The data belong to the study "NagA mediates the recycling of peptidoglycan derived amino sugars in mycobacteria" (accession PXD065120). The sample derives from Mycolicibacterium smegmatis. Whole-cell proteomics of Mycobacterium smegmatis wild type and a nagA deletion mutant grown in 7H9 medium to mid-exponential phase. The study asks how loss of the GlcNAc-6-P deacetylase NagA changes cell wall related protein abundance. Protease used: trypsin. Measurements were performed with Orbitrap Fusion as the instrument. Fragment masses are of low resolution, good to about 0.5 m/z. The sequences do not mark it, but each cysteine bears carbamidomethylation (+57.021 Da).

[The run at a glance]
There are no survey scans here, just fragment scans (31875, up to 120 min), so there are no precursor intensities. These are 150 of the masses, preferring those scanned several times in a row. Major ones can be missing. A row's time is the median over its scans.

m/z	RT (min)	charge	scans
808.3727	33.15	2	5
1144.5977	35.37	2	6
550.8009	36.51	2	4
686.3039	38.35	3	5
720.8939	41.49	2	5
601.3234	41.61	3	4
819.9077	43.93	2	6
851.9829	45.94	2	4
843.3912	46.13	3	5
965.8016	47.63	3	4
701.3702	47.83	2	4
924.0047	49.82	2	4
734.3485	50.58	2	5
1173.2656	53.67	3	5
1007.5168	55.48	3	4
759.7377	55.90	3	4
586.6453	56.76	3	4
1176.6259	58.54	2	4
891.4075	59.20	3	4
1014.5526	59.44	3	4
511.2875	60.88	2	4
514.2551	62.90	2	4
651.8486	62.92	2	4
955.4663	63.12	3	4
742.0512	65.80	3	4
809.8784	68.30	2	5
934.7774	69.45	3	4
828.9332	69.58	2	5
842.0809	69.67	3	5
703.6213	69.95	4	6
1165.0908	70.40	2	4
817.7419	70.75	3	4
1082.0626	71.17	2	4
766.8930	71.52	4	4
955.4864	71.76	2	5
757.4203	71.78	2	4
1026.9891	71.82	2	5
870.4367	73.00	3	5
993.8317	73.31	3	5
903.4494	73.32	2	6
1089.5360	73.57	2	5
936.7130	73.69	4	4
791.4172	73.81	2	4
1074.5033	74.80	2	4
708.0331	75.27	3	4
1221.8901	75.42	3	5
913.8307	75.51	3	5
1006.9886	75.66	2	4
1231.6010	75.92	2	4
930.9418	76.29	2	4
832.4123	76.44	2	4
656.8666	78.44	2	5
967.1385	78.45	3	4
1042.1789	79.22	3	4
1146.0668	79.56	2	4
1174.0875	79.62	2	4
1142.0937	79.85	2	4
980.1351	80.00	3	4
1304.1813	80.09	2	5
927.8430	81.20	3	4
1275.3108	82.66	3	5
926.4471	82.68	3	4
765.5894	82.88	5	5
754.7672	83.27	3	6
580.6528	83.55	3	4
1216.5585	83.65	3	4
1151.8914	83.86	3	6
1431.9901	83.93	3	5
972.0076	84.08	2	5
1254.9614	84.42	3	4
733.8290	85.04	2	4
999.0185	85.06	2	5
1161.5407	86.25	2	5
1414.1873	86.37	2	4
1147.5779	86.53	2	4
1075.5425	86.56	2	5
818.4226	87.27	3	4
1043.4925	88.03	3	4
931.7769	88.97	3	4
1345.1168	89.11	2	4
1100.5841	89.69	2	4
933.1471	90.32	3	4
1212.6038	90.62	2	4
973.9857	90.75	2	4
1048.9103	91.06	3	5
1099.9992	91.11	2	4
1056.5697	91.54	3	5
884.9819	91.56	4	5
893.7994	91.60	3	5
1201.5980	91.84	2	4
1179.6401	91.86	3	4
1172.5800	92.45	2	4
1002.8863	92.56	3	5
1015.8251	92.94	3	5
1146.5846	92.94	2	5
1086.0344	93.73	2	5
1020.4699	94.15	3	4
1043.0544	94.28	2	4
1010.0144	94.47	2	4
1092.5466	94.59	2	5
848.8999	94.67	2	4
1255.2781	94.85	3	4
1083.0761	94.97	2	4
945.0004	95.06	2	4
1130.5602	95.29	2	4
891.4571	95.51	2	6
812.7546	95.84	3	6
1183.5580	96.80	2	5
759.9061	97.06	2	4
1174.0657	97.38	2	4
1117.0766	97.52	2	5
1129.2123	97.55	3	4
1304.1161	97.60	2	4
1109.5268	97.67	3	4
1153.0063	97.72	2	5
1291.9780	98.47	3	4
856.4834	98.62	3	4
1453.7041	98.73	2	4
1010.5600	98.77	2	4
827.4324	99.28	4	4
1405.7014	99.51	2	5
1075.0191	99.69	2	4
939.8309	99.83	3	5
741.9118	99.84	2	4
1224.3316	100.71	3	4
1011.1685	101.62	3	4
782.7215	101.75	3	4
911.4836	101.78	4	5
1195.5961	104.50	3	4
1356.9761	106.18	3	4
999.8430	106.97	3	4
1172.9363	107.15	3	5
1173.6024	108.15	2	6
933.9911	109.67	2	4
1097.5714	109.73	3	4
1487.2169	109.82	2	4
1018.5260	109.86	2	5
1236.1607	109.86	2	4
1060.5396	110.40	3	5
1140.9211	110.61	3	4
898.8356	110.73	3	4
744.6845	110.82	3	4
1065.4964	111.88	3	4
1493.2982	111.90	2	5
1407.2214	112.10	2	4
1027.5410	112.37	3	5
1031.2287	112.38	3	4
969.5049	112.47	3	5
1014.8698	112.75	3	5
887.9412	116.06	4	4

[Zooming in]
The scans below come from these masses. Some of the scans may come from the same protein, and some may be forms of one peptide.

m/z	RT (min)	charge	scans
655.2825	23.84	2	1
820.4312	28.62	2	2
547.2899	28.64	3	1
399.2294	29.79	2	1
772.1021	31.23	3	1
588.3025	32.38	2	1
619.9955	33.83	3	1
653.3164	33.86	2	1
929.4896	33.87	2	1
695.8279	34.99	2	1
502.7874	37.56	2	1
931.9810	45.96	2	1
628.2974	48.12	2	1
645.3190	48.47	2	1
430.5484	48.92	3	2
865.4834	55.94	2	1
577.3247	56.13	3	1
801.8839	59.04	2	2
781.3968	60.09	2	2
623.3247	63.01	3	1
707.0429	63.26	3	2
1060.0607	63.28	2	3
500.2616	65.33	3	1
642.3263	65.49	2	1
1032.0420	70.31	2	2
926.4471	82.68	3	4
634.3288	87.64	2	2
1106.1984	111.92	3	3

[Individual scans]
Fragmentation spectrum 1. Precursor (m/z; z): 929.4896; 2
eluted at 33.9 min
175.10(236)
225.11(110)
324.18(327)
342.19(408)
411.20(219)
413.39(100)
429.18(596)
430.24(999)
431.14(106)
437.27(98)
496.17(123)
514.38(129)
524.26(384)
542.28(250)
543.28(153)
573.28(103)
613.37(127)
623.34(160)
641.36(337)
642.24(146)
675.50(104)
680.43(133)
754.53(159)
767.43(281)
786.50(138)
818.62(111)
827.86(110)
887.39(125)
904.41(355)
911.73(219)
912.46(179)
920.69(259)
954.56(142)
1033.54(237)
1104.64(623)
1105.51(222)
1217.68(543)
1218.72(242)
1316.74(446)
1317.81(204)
Identified fragments: 175.10 = y1; 430.24 = y4; 680.43 = y6; 767.43 = y7; 904.41 = y8; 1033.54 = y9; 1104.64 = y10; 1217.68 = y11; 1316.74 = y12; 342.19 = b3; 429.18 = b4; 542.28 = b5; 641.36 = b6; 754.53 = b7; 413.39 = b8++; 954.56 = b9; 887.39 = y8-NH3; 818.62 = y15-H2O++; 324.18 = b3-H2O; 411.20 = b4-H2O; 524.26 = b5-H2O; 623.34 = b6-H2O; 514.38 = a5; 613.37 = a6; 920.69 = p-H2O++; 431.14 = y4 isotope; 642.24 = b6 isotope; 1105.51 = y10 isotope; 1218.72 = y11 isotope; 1317.81 = y12 isotope
Likeliest peptide: GFHSLVIAEHSHIPASR - high, 99%
From: N5,N10-methylenetetrahydromethanopterin reductase-related protein (MSMEG_1996, A0QTX2)

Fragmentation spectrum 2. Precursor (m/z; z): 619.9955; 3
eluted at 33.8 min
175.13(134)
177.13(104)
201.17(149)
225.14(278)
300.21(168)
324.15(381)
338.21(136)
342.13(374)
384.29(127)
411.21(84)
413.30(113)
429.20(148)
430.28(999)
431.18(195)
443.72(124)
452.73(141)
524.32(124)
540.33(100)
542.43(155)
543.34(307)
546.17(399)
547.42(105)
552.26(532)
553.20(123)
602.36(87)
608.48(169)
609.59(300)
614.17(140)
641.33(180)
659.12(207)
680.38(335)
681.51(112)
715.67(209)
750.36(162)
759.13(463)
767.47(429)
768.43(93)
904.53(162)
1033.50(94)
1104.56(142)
Same neutral mass as scan 1, in a different charge state and at about the same time. The peaks in common include scan 1's b6, y1, y4, y6, y7, y8, y9 and y10.
Identified fragments: 175.13 = y1; 430.28 = y4; 543.34 = y5; 680.38 = y6; 767.47 = y7; 384.29 = y7++; 904.53 = y8; 452.73 = y8++; 1033.50 = y9; 1104.56 = y10; 609.59 = y11++; 659.12 = y12++; 715.67 = y13++; 759.13 = y14++; 552.26 = y15+++; 342.13 = b3; 429.20 = b4; 542.43 = b5; 641.33 = b6; 546.17 = b10++; 443.72 = y8-H2O++; 324.15 = b3-H2O; 411.21 = b4-H2O; 524.32 = b5-H2O; 177.13 = a2; 413.30 = b8++ or y4-NH3; 614.17 = p-H2O+++; 431.18 = y4 isotope; 681.51 = y6 isotope; 768.43 = y7 isotope
Likeliest peptide: GFHSLVIAEHSHIPASR - high, 99%
From: N5,N10-methylenetetrahydromethanopterin reductase-related protein (MSMEG_1996, A0QTX2)

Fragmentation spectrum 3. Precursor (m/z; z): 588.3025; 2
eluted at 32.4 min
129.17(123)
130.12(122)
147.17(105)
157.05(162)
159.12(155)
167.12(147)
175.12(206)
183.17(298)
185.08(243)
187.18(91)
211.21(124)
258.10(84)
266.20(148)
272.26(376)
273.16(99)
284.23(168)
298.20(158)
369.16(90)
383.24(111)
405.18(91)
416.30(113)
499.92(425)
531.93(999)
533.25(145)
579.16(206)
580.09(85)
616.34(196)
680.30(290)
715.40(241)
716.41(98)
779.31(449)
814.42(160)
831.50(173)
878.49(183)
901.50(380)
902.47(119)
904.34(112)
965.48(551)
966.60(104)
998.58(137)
Identified fragments: 147.17 = y1; 533.25 = y4; 680.30 = y5; 779.31 = y6; 878.49 = y7; 965.48 = y8; 531.93 = y9++; 211.21 = b2; 298.20 = b3; 129.17 = y1-H2O; 183.17 = a2; 579.16 = p-H2O++; 966.60 = y8 isotope
Likeliest peptide: LPSVVM[Oxidation]EQEK - high, 99%
From: Cyclopropane-fatty-acyl-phospholipid synthase 1 (MSMEG_1350, A0QS49)

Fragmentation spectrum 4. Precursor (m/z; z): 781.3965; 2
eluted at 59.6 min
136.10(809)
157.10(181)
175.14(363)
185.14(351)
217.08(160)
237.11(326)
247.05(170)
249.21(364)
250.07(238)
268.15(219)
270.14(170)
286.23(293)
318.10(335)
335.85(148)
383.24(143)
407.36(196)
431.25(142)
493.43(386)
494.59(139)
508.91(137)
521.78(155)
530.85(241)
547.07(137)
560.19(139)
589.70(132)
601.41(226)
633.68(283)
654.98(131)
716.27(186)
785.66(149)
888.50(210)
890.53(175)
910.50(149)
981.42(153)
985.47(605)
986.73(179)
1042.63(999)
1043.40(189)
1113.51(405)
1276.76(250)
Identified fragments: 175.14 = y1; 601.41 = y5; 888.50 = y8; 985.47 = y9; 493.43 = y9++; 1042.63 = y10; 521.78 = y10++; 1113.51 = y11; 1276.76 = y12; 185.14 = b2; 286.23 = b3; 270.14 = y2-H2O; 383.24 = y3-H2O; 407.36 = y7-H2O++; 268.15 = b3-H2O; 431.25 = b4-H2O; 157.10 = y1-H2O or a2; 136.10 = imm. Y
Likeliest peptide: IATYAGPGDDAEILR - high, 99%
From: Mycothiol acetyltransferase (mshD, A4ZHT6)

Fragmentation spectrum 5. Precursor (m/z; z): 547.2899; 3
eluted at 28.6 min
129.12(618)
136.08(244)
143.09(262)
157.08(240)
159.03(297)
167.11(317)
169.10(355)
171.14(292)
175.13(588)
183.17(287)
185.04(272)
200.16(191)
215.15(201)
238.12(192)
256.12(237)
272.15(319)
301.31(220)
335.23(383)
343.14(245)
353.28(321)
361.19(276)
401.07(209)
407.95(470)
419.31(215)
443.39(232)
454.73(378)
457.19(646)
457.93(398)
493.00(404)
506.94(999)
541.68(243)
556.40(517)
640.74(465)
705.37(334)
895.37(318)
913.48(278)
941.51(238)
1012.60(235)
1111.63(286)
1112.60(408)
Identified fragments: 361.19 = y4; 171.14 = b2; 705.37 = b8; 353.28 = b8++; 913.48 = b10; 457.19 = b10++; 1012.60 = b11; 506.94 = b11++; 1111.63 = b12; 556.40 = b12++; 640.74 = b14++; 159.03 = y2-H2O; 343.14 = y4-H2O; 143.09 = a2; 256.12 = b6++ or y6-H2O++; 541.68 = p-H2O+++
Likeliest peptide: VASGPVHGAHVVPAPSAS - fairly high, 90%
From: 4-diphosphocytidyl-2-C-methyl-D-erythritol kinase (ispE, A0R3D7)

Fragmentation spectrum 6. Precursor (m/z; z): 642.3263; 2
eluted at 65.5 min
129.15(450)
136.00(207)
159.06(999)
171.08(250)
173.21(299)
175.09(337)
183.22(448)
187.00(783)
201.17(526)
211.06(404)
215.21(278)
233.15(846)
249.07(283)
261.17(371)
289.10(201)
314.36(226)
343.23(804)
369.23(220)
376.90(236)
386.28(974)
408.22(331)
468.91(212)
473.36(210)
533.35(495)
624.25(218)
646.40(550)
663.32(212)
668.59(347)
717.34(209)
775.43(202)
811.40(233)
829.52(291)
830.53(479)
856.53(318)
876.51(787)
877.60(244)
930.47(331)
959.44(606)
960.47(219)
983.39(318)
Identified fragments: 175.09 = y1; 289.10 = y3; 386.28 = y4; 533.35 = y5; 646.40 = y6; 775.43 = y7; 876.51 = y8; 261.17 = b2; 408.22 = b3; 215.21 = y2-NH3; 369.23 = y4-NH3; 233.15 = a2; 877.60 = y8 isotope
Likeliest peptide: FIM[Oxidation]TEIFPGGR - high, 99%
From: Cyclopropane-fatty-acyl-phospholipid synthase 1 (MSMEG_1350, A0QS49)

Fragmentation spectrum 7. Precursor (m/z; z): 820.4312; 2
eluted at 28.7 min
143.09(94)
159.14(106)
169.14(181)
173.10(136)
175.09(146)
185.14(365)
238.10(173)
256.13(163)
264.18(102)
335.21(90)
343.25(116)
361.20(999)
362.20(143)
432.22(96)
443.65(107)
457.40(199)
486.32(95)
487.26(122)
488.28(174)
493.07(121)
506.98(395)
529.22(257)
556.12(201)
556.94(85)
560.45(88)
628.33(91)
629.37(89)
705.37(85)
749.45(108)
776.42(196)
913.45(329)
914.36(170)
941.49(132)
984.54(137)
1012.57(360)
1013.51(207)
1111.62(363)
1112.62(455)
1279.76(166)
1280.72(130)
The same neutral mass as scan 5, in a different charge state and at about the same time. Shared peaks include scan 5's b8, b10, b10++, b11, b11++, b12 and y4.
Identified fragments: 264.18 = y3; 361.20 = y4; 432.22 = y5; 529.22 = y6; 628.33 = y7; 705.37 = b8; 776.42 = b9; 913.45 = b10; 457.40 = b10++; 1012.57 = b11; 506.98 = b11++; 1111.62 = b12; 1279.76 = b14; 159.14 = y2-H2O; 343.25 = y4-H2O; 143.09 = a2; 984.54 = a11; 362.20 = y4 isotope; 914.36 = b10 isotope; 1013.51 = b11 isotope; 1280.72 = b14 isotope
Likeliest peptide: VASGPVHGAHVVPAPSAS - fairly high, 90%
From: 4-diphosphocytidyl-2-C-methyl-D-erythritol kinase (ispE, A0R3D7)

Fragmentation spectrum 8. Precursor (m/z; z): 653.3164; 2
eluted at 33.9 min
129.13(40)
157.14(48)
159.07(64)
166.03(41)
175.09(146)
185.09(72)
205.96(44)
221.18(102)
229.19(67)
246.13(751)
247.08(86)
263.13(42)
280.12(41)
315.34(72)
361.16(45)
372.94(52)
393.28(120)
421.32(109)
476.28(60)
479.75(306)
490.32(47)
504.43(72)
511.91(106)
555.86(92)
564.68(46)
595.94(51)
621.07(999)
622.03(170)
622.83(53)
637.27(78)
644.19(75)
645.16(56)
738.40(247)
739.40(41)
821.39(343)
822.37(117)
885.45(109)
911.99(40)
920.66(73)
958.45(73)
Identified fragments: 175.09 = y1; 246.13 = y2; 361.16 = y3; 490.32 = y4; 637.27 = y5; 738.40 = y6; 885.45 = y7; 511.91 = y8++; 421.32 = b4; 157.14 = y1-H2O; 229.19 = y2-NH3; 393.28 = a4; 739.40 = y6 isotope
Likeliest peptide: LGLHM[Oxidation]TFEDAR - high, 99%
From: Cyclopropane-fatty-acyl-phospholipid synthase 1 (MSMEG_1350, A0QS49)

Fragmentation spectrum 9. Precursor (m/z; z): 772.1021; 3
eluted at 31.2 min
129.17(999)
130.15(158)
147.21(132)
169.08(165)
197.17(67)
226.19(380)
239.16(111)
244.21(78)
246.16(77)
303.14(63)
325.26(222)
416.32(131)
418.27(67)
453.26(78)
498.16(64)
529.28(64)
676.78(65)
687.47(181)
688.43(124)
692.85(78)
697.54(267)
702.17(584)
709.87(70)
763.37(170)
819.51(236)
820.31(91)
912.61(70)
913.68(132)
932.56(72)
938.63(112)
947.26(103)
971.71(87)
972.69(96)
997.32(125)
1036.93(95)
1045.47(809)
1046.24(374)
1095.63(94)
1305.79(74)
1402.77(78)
Identified fragments: 147.21 = y1; 246.16 = y2; 418.27 = y4; 819.51 = y9; 932.56 = y10; 1095.63 = y11; 1305.79 = y13; 1402.77 = y14; 702.17 = y14++; 947.26 = y18++; 1045.47 = y20++; 697.54 = y20+++; 226.19 = b2; 912.61 = b8; 129.17 = y1-H2O; 529.28 = y5-H2O; 687.47 = y7-H2O; 692.85 = y14-H2O++
Likeliest peptide: PKPVQKPHPPIYIGGASEATVK - fairly high, 90%
From: N5,N10-methylenetetrahydromethanopterin reductase-related protein (MSMEG_1996, A0QTX2)

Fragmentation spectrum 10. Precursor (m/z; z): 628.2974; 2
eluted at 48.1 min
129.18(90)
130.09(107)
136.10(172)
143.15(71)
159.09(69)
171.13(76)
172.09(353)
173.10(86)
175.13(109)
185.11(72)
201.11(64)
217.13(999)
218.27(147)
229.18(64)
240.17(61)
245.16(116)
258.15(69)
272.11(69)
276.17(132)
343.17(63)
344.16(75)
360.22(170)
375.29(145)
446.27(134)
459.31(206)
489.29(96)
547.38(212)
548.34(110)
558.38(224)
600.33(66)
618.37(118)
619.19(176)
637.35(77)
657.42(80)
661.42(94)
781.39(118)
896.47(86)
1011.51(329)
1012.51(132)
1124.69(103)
Identified fragments: 276.17 = y2; 375.29 = y3; 446.27 = y4; 547.38 = y5; 618.37 = y6; 781.39 = y7; 896.47 = y8; 1011.51 = y9; 1124.69 = y10; 245.16 = b2; 360.22 = b3; 129.18 = y1-H2O; 130.09 = y1-NH3; 258.15 = y2-H2O; 600.33 = y6-H2O; 343.17 = b3-NH3; 217.13 = a2; 619.19 = p-H2O++; 136.10 = imm. Y; 1012.51 = y9 isotope
Likeliest peptide: MLDDYATAVEK - high, 99%
From: N5,N10-methylenetetrahydromethanopterin reductase-related protein (MSMEG_1996, A0QTX2)

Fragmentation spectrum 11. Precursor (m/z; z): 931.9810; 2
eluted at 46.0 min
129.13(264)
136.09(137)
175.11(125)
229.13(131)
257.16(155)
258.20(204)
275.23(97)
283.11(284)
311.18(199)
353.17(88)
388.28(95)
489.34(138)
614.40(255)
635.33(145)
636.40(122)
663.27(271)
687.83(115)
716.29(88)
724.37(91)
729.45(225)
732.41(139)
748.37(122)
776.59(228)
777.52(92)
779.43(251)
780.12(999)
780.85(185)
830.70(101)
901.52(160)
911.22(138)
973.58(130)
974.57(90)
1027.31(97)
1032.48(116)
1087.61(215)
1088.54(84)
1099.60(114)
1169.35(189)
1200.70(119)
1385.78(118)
Identified fragments: 275.23 = y2; 388.28 = y3; 489.34 = y4; 636.40 = y5; 901.52 = y7; 1087.61 = y9; 1200.70 = y10; 311.18 = b2; 663.27 = b6; 1099.60 = b10; 614.40 = b11++; 687.83 = b12++; 129.13 = y1-H2O; 257.16 = y2-H2O; 258.20 = y2-NH3; 732.41 = y13-H2O++; 283.11 = a2; 635.33 = a6; 748.37 = a7; 1088.54 = y9 isotope
Likeliest peptide: YFASGHISVHQFTLQK - high, 99%
From: Cyclopropane-fatty-acyl-phospholipid synthase 1 (MSMEG_1350, A0QS49)

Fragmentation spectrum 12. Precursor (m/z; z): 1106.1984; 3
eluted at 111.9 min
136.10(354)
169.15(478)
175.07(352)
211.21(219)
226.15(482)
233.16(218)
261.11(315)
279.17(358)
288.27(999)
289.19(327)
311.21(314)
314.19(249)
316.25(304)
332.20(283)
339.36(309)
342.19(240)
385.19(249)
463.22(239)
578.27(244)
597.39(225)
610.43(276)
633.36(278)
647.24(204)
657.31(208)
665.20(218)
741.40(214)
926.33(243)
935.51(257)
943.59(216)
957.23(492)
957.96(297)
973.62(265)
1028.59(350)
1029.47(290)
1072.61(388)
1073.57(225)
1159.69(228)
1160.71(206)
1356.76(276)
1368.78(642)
Identified fragments: 175.07 = y1; 288.27 = y2; 935.51 = y8; 1072.61 = y9; 957.23 = y17++; 261.11 = b2; 332.20 = b3; 741.40 = b6; 385.19 = y3-H2O; 314.19 = b3-H2O; 233.16 = a2; 136.10 = imm. Y; 1073.57 = y9 isotope
Likeliest peptide: YPAFFDMAYNALPDDGVMLLHNITGFDLR - fairly high, 90%
From: Cyclopropane-fatty-acyl-phospholipid synthase 1 (MSMEG_1350, A0QS49)

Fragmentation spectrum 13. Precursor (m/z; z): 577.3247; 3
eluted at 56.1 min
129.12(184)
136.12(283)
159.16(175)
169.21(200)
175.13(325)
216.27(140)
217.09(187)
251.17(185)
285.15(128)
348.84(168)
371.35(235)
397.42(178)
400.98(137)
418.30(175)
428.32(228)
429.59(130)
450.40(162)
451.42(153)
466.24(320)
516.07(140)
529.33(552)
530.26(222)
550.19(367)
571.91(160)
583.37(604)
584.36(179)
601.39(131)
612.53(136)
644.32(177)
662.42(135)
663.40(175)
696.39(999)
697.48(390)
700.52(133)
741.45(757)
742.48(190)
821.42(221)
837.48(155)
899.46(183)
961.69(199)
Identified fragments: 175.13 = y1; 428.32 = y4; 529.33 = y5; 644.32 = y6; 741.45 = y7; 371.35 = y7++; 583.37 = b5; 696.39 = b6; 348.84 = b6++; 397.42 = b7++; 601.39 = b11++; 700.52 = b13++; 450.40 = b4-H2O; 129.12 = a1; 530.26 = y5 isotope; 584.36 = b5 isotope; 697.48 = b6 isotope; 742.48 = y7 isotope
Likeliest peptide: RPLTDLPPVPDTPGVR - high, 99%
From: Mycothiol acetyltransferase (mshD, A4ZHT6)

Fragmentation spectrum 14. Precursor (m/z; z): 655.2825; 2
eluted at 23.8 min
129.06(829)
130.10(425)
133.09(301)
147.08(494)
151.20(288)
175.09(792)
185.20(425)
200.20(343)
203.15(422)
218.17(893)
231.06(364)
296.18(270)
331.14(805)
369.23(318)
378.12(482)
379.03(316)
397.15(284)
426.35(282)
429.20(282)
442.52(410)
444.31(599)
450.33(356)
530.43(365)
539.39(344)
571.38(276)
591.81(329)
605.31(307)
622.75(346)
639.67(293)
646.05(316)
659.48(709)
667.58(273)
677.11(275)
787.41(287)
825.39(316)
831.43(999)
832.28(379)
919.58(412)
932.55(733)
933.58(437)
Identified fragments: 147.08 = y1; 218.17 = y2; 331.14 = y3; 530.43 = y5; 659.48 = y6; 831.43 = y8; 932.55 = y9; 231.06 = b2; 378.12 = b3; 129.06 = y1-H2O; 200.20 = y2-H2O; 203.15 = a2; 646.05 = p-H2O++; 832.28 = y8 isotope; 933.58 = y9 isotope
Likeliest peptide: DDM[Oxidation]TGDEAQIAK - high, 99%
From: Cyclopropane-fatty-acyl-phospholipid synthase 1 (MSMEG_1350, A0QS49)

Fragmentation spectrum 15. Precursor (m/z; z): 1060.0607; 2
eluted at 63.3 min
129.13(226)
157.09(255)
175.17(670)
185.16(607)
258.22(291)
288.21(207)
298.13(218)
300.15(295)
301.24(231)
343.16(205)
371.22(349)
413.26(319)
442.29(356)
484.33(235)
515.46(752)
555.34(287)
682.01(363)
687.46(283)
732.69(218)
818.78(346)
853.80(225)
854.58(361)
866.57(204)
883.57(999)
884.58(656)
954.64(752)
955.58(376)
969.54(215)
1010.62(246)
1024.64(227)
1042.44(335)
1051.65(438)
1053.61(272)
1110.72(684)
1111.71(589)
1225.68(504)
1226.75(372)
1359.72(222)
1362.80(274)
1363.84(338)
Identified fragments: 175.17 = y1; 288.21 = y2; 515.46 = y4; 687.46 = y6; 883.57 = y8; 954.64 = y9; 1053.61 = y10; 1110.72 = y11; 1225.68 = y12; 1362.80 = y13; 682.01 = y13++; 732.69 = y14++; 818.78 = y16++; 1024.64 = y20++; 185.16 = b2; 298.13 = b3; 413.26 = b4; 484.33 = b5; 555.34 = b6; 157.09 = y1-H2O or a2; 866.57 = a9 or y8-NH3; 884.58 = y8 isotope; 955.58 = y9 isotope; 1111.71 = y11 isotope; 1226.75 = y12 isotope
Likeliest peptide: ALIDAATTHDGVAPVGDQVLR - high, 99%
From: Mycothiol acetyltransferase (mshD, A4ZHT6)

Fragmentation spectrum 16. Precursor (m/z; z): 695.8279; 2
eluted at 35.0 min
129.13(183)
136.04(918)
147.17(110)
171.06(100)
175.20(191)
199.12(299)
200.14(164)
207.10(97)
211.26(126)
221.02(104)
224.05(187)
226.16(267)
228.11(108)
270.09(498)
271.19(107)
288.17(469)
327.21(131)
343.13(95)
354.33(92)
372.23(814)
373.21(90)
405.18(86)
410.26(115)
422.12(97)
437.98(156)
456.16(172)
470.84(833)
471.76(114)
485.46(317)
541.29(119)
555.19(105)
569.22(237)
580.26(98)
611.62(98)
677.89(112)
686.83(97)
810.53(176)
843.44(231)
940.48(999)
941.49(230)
Identified fragments: 147.17 = y1; 372.23 = y3; 485.46 = y4; 843.44 = y8; 940.48 = y9; 470.84 = y9++; 288.17 = b3; 129.13 = y1-H2O; 354.33 = y3-H2O; 199.12 = b2-H2O; 270.09 = b3-H2O; 686.83 = p-H2O++; 136.04 = imm. Y; 373.21 = y3 isotope; 941.49 = y9 isotope
Likeliest peptide: ESAYPGGDELPQK - high, 99%
From: N5,N10-methylenetetrahydromethanopterin reductase-related protein (MSMEG_1996, A0QTX2)

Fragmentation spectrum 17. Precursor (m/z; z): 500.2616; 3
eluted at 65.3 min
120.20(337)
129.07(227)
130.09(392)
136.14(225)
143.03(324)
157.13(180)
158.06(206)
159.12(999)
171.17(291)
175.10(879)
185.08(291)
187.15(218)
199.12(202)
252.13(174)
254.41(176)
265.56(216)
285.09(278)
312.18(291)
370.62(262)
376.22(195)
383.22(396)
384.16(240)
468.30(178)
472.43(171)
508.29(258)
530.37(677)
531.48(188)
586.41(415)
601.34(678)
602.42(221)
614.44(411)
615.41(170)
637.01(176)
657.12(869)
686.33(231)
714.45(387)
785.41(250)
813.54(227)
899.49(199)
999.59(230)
Identified fragments: 175.10 = y1; 312.18 = y2; 383.22 = y3; 530.37 = y4; 601.34 = y5; 714.45 = y6; 813.54 = y7; 999.59 = y8; 686.33 = b5; 785.41 = b6; 158.06 = y1-NH3; 199.12 = b2-NH3; 120.20 = imm. F; 159.12 = imm. W; 531.48 = y4 isotope; 602.42 = y5 isotope
Likeliest peptide: NTFHWVLAFAHR - high, 99%
From: 4-diphosphocytidyl-2-C-methyl-D-erythritol kinase (ispE, A0R3D7)

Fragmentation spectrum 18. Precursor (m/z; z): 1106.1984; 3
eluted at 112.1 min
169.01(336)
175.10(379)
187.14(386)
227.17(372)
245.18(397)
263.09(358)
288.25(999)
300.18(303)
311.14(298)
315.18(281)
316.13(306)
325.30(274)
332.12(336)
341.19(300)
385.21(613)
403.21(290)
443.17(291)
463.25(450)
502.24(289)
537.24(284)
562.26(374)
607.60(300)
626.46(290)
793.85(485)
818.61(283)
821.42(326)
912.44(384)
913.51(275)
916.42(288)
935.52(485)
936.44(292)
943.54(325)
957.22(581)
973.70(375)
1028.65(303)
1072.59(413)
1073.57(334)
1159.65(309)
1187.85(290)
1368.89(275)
Same precursor as scan 12 and at about the same time. Recurring here: scan 12's b3, y1, y2, y8, y9 and y17++.
Identified fragments: 175.10 = y1; 288.25 = y2; 403.21 = y3; 821.42 = y7; 935.52 = y8; 1072.59 = y9; 537.24 = y9++; 793.85 = y14++; 957.22 = y17++; 1187.85 = y21++; 332.12 = b3; 626.46 = b5; 943.54 = b8; 315.18 = b3-NH3; 936.44 = y8 isotope; 1073.57 = y9 isotope
Likeliest peptide: YPAFFDMAYNALPDDGVMLLHNITGFDLR - fairly high, 90%
From: Cyclopropane-fatty-acyl-phospholipid synthase 1 (MSMEG_1350, A0QS49)

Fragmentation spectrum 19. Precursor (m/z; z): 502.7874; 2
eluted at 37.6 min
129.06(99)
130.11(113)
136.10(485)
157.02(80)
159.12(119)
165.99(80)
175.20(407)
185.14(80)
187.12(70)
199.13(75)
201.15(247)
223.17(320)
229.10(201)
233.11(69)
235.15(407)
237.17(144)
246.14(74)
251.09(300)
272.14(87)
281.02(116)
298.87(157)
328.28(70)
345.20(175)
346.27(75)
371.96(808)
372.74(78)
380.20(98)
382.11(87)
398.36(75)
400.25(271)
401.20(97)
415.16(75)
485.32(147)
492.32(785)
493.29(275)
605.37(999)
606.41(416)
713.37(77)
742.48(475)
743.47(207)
Identified fragments: 175.20 = y1; 246.14 = y2; 345.20 = y3; 492.32 = y4; 605.37 = y5; 742.48 = y6; 371.96 = y6++; 400.25 = b3; 380.20 = b6++; 229.10 = y2-NH3; 328.28 = y3-NH3; 382.11 = b3-H2O; 235.15 = a2; 485.32 = a4; 401.20 = b3 isotope; 493.29 = y4 isotope; 606.41 = y5 isotope; 743.47 = y6 isotope
Likeliest peptide: YVHLFVAR - high, 99%
From: Pirin-like protein (MSMEI_0208, I7G2N8)

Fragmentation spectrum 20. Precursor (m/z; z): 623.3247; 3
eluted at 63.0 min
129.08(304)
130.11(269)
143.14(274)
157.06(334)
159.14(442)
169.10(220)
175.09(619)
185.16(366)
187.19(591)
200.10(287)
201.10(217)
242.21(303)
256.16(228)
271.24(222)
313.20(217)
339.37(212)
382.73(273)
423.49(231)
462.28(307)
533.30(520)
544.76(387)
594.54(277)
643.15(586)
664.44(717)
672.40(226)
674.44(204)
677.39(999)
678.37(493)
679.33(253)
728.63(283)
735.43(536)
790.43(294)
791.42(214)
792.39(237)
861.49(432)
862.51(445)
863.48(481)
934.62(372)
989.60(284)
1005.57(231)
Identified fragments: 175.09 = y1; 462.28 = y4; 533.30 = y5; 664.44 = y6; 735.43 = y7; 792.39 = b7; 157.06 = y1-H2O; 271.24 = y2-NH3; 863.48 = y8 or b8; 934.62 = b9 or y9; 1005.57 = y10 or b10; 159.14 = imm. W
Likeliest peptide: IWAHGNIAAAQAMASSLR - high, 99%
From: Mycothiol acetyltransferase (mshD, A4ZHT6)

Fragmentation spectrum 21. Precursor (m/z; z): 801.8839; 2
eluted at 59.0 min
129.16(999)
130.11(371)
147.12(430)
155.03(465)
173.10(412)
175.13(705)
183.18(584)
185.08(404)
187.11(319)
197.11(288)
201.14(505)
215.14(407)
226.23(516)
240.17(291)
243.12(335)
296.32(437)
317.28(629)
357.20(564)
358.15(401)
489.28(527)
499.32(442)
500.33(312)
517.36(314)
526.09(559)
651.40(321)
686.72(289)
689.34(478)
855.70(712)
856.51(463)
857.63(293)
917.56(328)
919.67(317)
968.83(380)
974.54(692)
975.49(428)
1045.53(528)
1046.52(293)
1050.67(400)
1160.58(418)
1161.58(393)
Identified fragments: 175.13 = y1; 317.28 = y3; 489.28 = y5; 689.34 = y7; 917.56 = y9; 974.54 = y10; 1045.53 = y11; 1160.58 = y12; 201.14 = b2; 183.18 = b2-H2O; 296.32 = b3-H2O; 173.10 = a2; 975.49 = y10 isotope; 1046.52 = y11 isotope
Likeliest peptide: VTLEDAGDLAEGDAAR - high, 99%
From: Pirin-like protein (MSMEI_0208, I7G2N8)

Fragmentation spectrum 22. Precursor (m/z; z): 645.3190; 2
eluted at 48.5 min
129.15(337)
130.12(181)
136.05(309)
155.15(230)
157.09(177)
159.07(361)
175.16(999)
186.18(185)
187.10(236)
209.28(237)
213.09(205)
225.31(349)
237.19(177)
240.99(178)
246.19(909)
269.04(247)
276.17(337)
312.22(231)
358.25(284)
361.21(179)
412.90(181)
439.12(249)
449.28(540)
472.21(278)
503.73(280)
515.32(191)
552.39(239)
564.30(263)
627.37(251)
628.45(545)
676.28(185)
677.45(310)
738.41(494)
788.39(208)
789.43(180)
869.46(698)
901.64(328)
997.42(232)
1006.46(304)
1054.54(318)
Compared with scan 8, this peptide measures about 15.99 Da lighter. Recurring here: that scan's y1, y2, y3 and y6. Shifted by that mass, divided by the ion's charge: scan 8's y7 to 869.46, y8++ to 503.73.
Identified fragments: 175.16 = y1; 246.19 = y2; 361.21 = y3; 738.41 = y6; 869.46 = y7; 1006.46 = y8; 503.73 = y8++; 552.39 = b5; 157.09 = y1-H2O; 472.21 = y4-H2O
Likeliest peptide: LGLHMTFEDAR - high, 99%
From: Cyclopropane-fatty-acyl-phospholipid synthase 1 (MSMEG_1350, A0QS49)

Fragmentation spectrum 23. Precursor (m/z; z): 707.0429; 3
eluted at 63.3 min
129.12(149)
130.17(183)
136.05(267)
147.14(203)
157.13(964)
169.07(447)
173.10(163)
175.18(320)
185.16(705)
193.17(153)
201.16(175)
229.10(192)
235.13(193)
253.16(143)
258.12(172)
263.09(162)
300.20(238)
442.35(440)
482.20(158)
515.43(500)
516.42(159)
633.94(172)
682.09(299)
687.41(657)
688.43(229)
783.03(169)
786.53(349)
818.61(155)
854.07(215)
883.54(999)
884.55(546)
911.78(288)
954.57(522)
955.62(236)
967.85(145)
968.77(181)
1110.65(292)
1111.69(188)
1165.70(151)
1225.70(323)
Same neutral mass as scan 15, in a different charge state and at about the same time. Recurring here: scan 15's y4, y6, y8, y9, y11, y12, y13++ and y16++.
Identified fragments: 175.18 = y1; 515.43 = y4; 258.12 = y4++; 687.41 = y6; 786.53 = y7; 883.54 = y8; 442.35 = y8++; 954.57 = y9; 1110.65 = y11; 1225.70 = y12; 682.09 = y13++; 783.03 = y15++; 818.61 = y16++; 854.07 = y17++; 911.78 = y18++; 967.85 = y19++; 185.16 = b2; 1165.70 = b12; 157.13 = a2 or y1-H2O; 516.42 = y4 isotope; 688.43 = y6 isotope; 884.55 = y8 isotope; 955.62 = y9 isotope; 1111.69 = y11 isotope
Likeliest peptide: ALIDAATTHDGVAPVGDQVLR - high, 99%
From: Mycothiol acetyltransferase (mshD, A4ZHT6)

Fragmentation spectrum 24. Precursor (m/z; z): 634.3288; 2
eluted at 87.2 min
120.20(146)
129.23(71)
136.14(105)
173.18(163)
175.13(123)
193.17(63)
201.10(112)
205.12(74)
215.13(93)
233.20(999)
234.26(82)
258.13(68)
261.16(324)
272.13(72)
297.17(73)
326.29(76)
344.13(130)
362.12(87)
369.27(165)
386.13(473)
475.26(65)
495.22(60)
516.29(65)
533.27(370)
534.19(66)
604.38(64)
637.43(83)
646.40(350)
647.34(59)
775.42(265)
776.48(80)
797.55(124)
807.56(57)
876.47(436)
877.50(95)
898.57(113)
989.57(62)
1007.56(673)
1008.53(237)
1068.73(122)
Against scan 6, the neutral mass is about 15.99 Da lighter. The peaks in common include scan 6's b2, y1, y4, y5, y6, y7 and y8.
Identified fragments: 175.13 = y1; 386.13 = y4; 533.27 = y5; 646.40 = y6; 775.42 = y7; 876.47 = y8; 1007.56 = y9; 261.16 = b2; 215.13 = y2-NH3; 272.13 = y3-NH3; 369.27 = y4-NH3; 516.29 = y5-NH3; 989.57 = y9-H2O; 495.22 = y9-H2O++; 475.26 = b4-H2O; 604.38 = b5-H2O; 233.20 = a2; 534.19 = y5 isotope; 647.34 = y6 isotope; 776.48 = y7 isotope; 877.50 = y8 isotope; 1008.53 = y9 isotope
Likeliest peptide: FIMTEIFPGGR - high, 99%
From: Cyclopropane-fatty-acyl-phospholipid synthase 1 (MSMEG_1350, A0QS49)

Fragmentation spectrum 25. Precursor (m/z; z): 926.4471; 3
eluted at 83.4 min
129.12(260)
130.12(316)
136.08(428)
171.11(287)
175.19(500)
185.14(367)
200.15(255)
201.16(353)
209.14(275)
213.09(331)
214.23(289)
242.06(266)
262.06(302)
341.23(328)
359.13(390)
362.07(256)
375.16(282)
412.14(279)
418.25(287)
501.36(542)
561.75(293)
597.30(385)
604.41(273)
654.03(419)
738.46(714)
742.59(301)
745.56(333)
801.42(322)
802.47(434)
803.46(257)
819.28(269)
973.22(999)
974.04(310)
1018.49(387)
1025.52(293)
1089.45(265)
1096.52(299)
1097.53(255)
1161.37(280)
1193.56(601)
Identified fragments: 418.25 = y4; 819.28 = y15++; 171.11 = b2; 1025.52 = b10; 129.12 = y1-H2O
Likeliest peptide: LGLEPGMTLLDIGCGWGACMARAAEK - low, 60%; else something else - low, 40%
From: Cyclopropane-fatty-acyl-phospholipid synthase 1 (MSMEG_1350, A0QS49), if the peptide is right

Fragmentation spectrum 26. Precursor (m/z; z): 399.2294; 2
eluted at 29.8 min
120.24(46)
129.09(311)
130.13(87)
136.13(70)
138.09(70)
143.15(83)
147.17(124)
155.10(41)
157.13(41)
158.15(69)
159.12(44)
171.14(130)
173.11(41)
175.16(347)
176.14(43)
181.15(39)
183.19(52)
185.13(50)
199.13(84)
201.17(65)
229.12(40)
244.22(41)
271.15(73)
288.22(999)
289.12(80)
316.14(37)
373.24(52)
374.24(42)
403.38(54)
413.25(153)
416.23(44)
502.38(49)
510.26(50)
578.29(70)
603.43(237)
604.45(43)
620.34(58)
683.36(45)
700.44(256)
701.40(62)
Identified fragments: 175.16 = y1; 288.22 = y2; 403.38 = y3; 502.38 = y4; 603.43 = y5; 700.44 = y6; 510.26 = b5; 157.13 = y1-H2O; 158.15 = y1-NH3; 271.15 = y2-NH3; 683.36 = y6-NH3; 604.45 = y5 isotope; 701.40 = y6 isotope
Likeliest peptide: PPTVDIR - high, 99%
From: Pirin-like protein (MSMEI_0208, I7G2N8)

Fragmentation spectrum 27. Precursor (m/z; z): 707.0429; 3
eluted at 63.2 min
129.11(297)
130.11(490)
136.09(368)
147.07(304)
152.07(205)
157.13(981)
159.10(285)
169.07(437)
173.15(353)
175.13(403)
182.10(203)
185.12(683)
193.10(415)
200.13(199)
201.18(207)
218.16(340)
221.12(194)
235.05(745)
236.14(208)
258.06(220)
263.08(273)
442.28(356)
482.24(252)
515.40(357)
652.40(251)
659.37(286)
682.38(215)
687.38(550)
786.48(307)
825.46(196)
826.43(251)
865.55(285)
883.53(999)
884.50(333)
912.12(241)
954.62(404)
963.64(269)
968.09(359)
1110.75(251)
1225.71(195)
Same precursor as scan 23 and at about the same time. Recurring here: that scan's y6, y7, y8, y8++, y9, y11, y12 and y19++.
Identified fragments: 175.13 = y1; 515.40 = y4; 258.06 = y4++; 687.38 = y6; 786.48 = y7; 883.53 = y8; 442.28 = y8++; 954.62 = y9; 1110.75 = y11; 1225.71 = y12; 968.09 = y19++; 185.12 = b2; 865.55 = y8-H2O; 157.13 = a2 or y1-H2O; 884.50 = y8 isotope
Likeliest peptide: ALIDAATTHDGVAPVGDQVLR - fairly high, 90%
From: Mycothiol acetyltransferase (mshD, A4ZHT6)

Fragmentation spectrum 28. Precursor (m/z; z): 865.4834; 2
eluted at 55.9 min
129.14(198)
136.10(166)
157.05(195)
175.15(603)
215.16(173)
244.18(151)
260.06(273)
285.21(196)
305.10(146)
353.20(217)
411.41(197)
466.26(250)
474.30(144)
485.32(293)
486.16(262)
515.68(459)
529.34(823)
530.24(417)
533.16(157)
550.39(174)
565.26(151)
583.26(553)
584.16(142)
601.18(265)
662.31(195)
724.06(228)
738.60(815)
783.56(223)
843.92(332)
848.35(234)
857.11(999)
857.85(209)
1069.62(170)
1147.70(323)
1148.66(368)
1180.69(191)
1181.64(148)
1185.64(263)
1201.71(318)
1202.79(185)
Same neutral mass as scan 13, in a different charge state and at about the same time. Recurring here: that scan's b5, y1 and y5.
Identified fragments: 175.15 = y1; 529.34 = y5; 1147.70 = y11; 583.26 = b5; 1201.71 = b11; 157.05 = y1-H2O; 565.26 = b5-H2O; 1069.62 = b10-NH3; 129.14 = a1; 584.16 = b5 isotope; 1202.79 = b11 isotope
Likeliest peptide: RPLTDLPPVPDTPGVR - fairly high, 90%
From: Mycothiol acetyltransferase (mshD, A4ZHT6)

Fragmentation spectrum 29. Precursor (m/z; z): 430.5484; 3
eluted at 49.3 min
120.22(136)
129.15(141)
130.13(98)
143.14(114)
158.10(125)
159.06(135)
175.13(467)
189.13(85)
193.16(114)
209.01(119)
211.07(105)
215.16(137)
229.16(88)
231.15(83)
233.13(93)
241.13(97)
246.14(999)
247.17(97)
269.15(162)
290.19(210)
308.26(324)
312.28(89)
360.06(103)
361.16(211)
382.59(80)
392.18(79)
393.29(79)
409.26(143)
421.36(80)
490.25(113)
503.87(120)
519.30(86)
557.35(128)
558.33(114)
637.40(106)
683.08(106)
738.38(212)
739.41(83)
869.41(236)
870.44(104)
The same neutral mass as scan 22, in a different charge state. Shared peaks include that scan's y1, y2, y3, y6, y7 and y8++.
Identified fragments: 175.13 = y1; 246.14 = y2; 361.16 = y3; 490.25 = y4; 637.40 = y5; 738.38 = y6; 869.41 = y7; 503.87 = y8++; 421.36 = b4; 211.07 = b4++; 158.10 = y1-NH3; 229.16 = y2-NH3; 143.14 = a2; 120.22 = imm. F; 739.41 = y6 isotope; 870.44 = y7 isotope
Likeliest peptide: LGLHMTFEDAR - high, 99%
From: Cyclopropane-fatty-acyl-phospholipid synthase 1 (MSMEG_1350, A0QS49)

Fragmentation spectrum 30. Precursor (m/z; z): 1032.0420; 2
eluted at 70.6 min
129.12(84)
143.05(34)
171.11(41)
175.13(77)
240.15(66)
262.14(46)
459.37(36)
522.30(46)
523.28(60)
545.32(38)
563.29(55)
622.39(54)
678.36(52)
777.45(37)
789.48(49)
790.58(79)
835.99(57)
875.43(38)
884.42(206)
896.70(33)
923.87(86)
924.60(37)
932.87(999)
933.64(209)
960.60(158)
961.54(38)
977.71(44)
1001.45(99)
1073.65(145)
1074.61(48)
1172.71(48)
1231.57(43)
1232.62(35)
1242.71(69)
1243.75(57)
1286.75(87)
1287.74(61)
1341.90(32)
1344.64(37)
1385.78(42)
Identified fragments: 175.13 = y1; 790.58 = y7; 960.60 = y9; 1073.65 = y10; 1172.71 = y11; 1286.75 = y12; 1385.78 = y13; 896.70 = y16++; 143.05 = b2; 563.29 = b5; 678.36 = b6; 777.45 = b7; 545.32 = b5-H2O; 961.54 = y9 isotope; 1074.61 = y10 isotope; 1287.74 = y12 isotope
Likeliest peptide: AAEKYDVNVIGLTLSGEQR - high, 99%
From: Cyclopropane-fatty-acyl-phospholipid synthase 1 (MSMEG_1350, A0QS49)

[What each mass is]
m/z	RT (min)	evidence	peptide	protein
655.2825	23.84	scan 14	DDM[Oxidation]TGDEAQIAK	Cyclopropane-fatty-acyl-phospholipid synthase 1 (A0QS49)
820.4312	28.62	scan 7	VASGPVHGAHVVPAPSAS	ispE
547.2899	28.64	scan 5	VASGPVHGAHVVPAPSAS	ispE
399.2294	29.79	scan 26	PPTVDIR	Pirin-like protein (I7G2N8)
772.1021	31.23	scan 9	PKPVQKPHPPIYIGGASEATVK	N5,N10-methylenetetrahydromethanopterin reductase-related protein (A0QTX2)
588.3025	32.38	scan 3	LPSVVM[Oxidation]EQEK	Cyclopropane-fatty-acyl-phospholipid synthase 1 (A0QS49)
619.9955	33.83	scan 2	GFHSLVIAEHSHIPASR	N5,N10-methylenetetrahydromethanopterin reductase-related protein (A0QTX2)
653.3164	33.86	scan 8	LGLHM[Oxidation]TFEDAR	Cyclopropane-fatty-acyl-phospholipid synthase 1 (A0QS49)
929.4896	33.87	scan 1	GFHSLVIAEHSHIPASR	N5,N10-methylenetetrahydromethanopterin reductase-related protein (A0QTX2)
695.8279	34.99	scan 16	ESAYPGGDELPQK	N5,N10-methylenetetrahydromethanopterin reductase-related protein (A0QTX2)
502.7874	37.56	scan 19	YVHLFVAR	Pirin-like protein (I7G2N8)
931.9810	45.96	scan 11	YFASGHISVHQFTLQK	Cyclopropane-fatty-acyl-phospholipid synthase 1 (A0QS49)
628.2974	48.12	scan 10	MLDDYATAVEK	N5,N10-methylenetetrahydromethanopterin reductase-related protein (A0QTX2)
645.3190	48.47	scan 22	LGLHMTFEDAR	Cyclopropane-fatty-acyl-phospholipid synthase 1 (A0QS49)
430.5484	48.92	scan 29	LGLHMTFEDAR	Cyclopropane-fatty-acyl-phospholipid synthase 1 (A0QS49)
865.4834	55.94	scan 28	RPLTDLPPVPDTPGVR	mshD
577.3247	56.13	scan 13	RPLTDLPPVPDTPGVR	mshD
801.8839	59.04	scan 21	VTLEDAGDLAEGDAAR	Pirin-like protein (I7G2N8)
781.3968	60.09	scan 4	IATYAGPGDDAEILR	mshD
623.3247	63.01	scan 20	IWAHGNIAAAQAMASSLR	mshD
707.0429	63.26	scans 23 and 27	ALIDAATTHDGVAPVGDQVLR	mshD
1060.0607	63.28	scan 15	ALIDAATTHDGVAPVGDQVLR	mshD
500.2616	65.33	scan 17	NTFHWVLAFAHR	ispE
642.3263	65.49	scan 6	FIM[Oxidation]TEIFPGGR	Cyclopropane-fatty-acyl-phospholipid synthase 1 (A0QS49)
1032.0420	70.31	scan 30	AAEKYDVNVIGLTLSGEQR	Cyclopropane-fatty-acyl-phospholipid synthase 1 (A0QS49)
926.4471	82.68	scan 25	LGLEPGMTLLDIGCGWGACMARAAEK (uncertain)	Cyclopropane-fatty-acyl-phospholipid synthase 1 (A0QS49), if the peptide is right
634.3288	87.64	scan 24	FIMTEIFPGGR	Cyclopropane-fatty-acyl-phospholipid synthase 1 (A0QS49)
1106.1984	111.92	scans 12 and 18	YPAFFDMAYNALPDDGVMLLHNITGFDLR	Cyclopropane-fatty-acyl-phospholipid synthase 1 (A0QS49)

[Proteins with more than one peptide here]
- Scans 1, 2, 9, 10 and 16: 4 peptides of N5,N10-methylenetetrahydromethanopterin reductase-related protein (MSMEG_1996, A0QTX2). These scans cover residues 38-67, 179-200 and 274-284 of its 287 residues.
- Scans 3, 6, 8, 11, 12, 14, 18, 22, 24, 29 and 30: 7 peptides of Cyclopropane-fatty-acyl-phospholipid synthase 1 (MSMEG_1350, A0QS49). These scans cover residues 40-51, 81-99, 146-174, 179-189, 193-213 and 271-286 of its 286 residues. Scan 25 may belong here too.
- Scans 4, 13, 15, 20, 23, 27 and 28: 4 peptides of Mycothiol acetyltransferase (mshD, A4ZHT6). These scans cover residues 20-40, 106-123 and 135-165 of its 295 residues.
- Scans 5, 7 and 17: 2 peptides of 4-diphosphocytidyl-2-C-methyl-D-erythritol kinase (ispE, A0R3D7). These scans cover residues 180-191 and 305-322 of its 322 residues.
- Scans 19, 21 and 26: 3 peptides of Pirin-like protein (MSMEI_0208, I7G2N8). These scans cover residues 2-8, 183-190 and 193-208 of its 238 residues.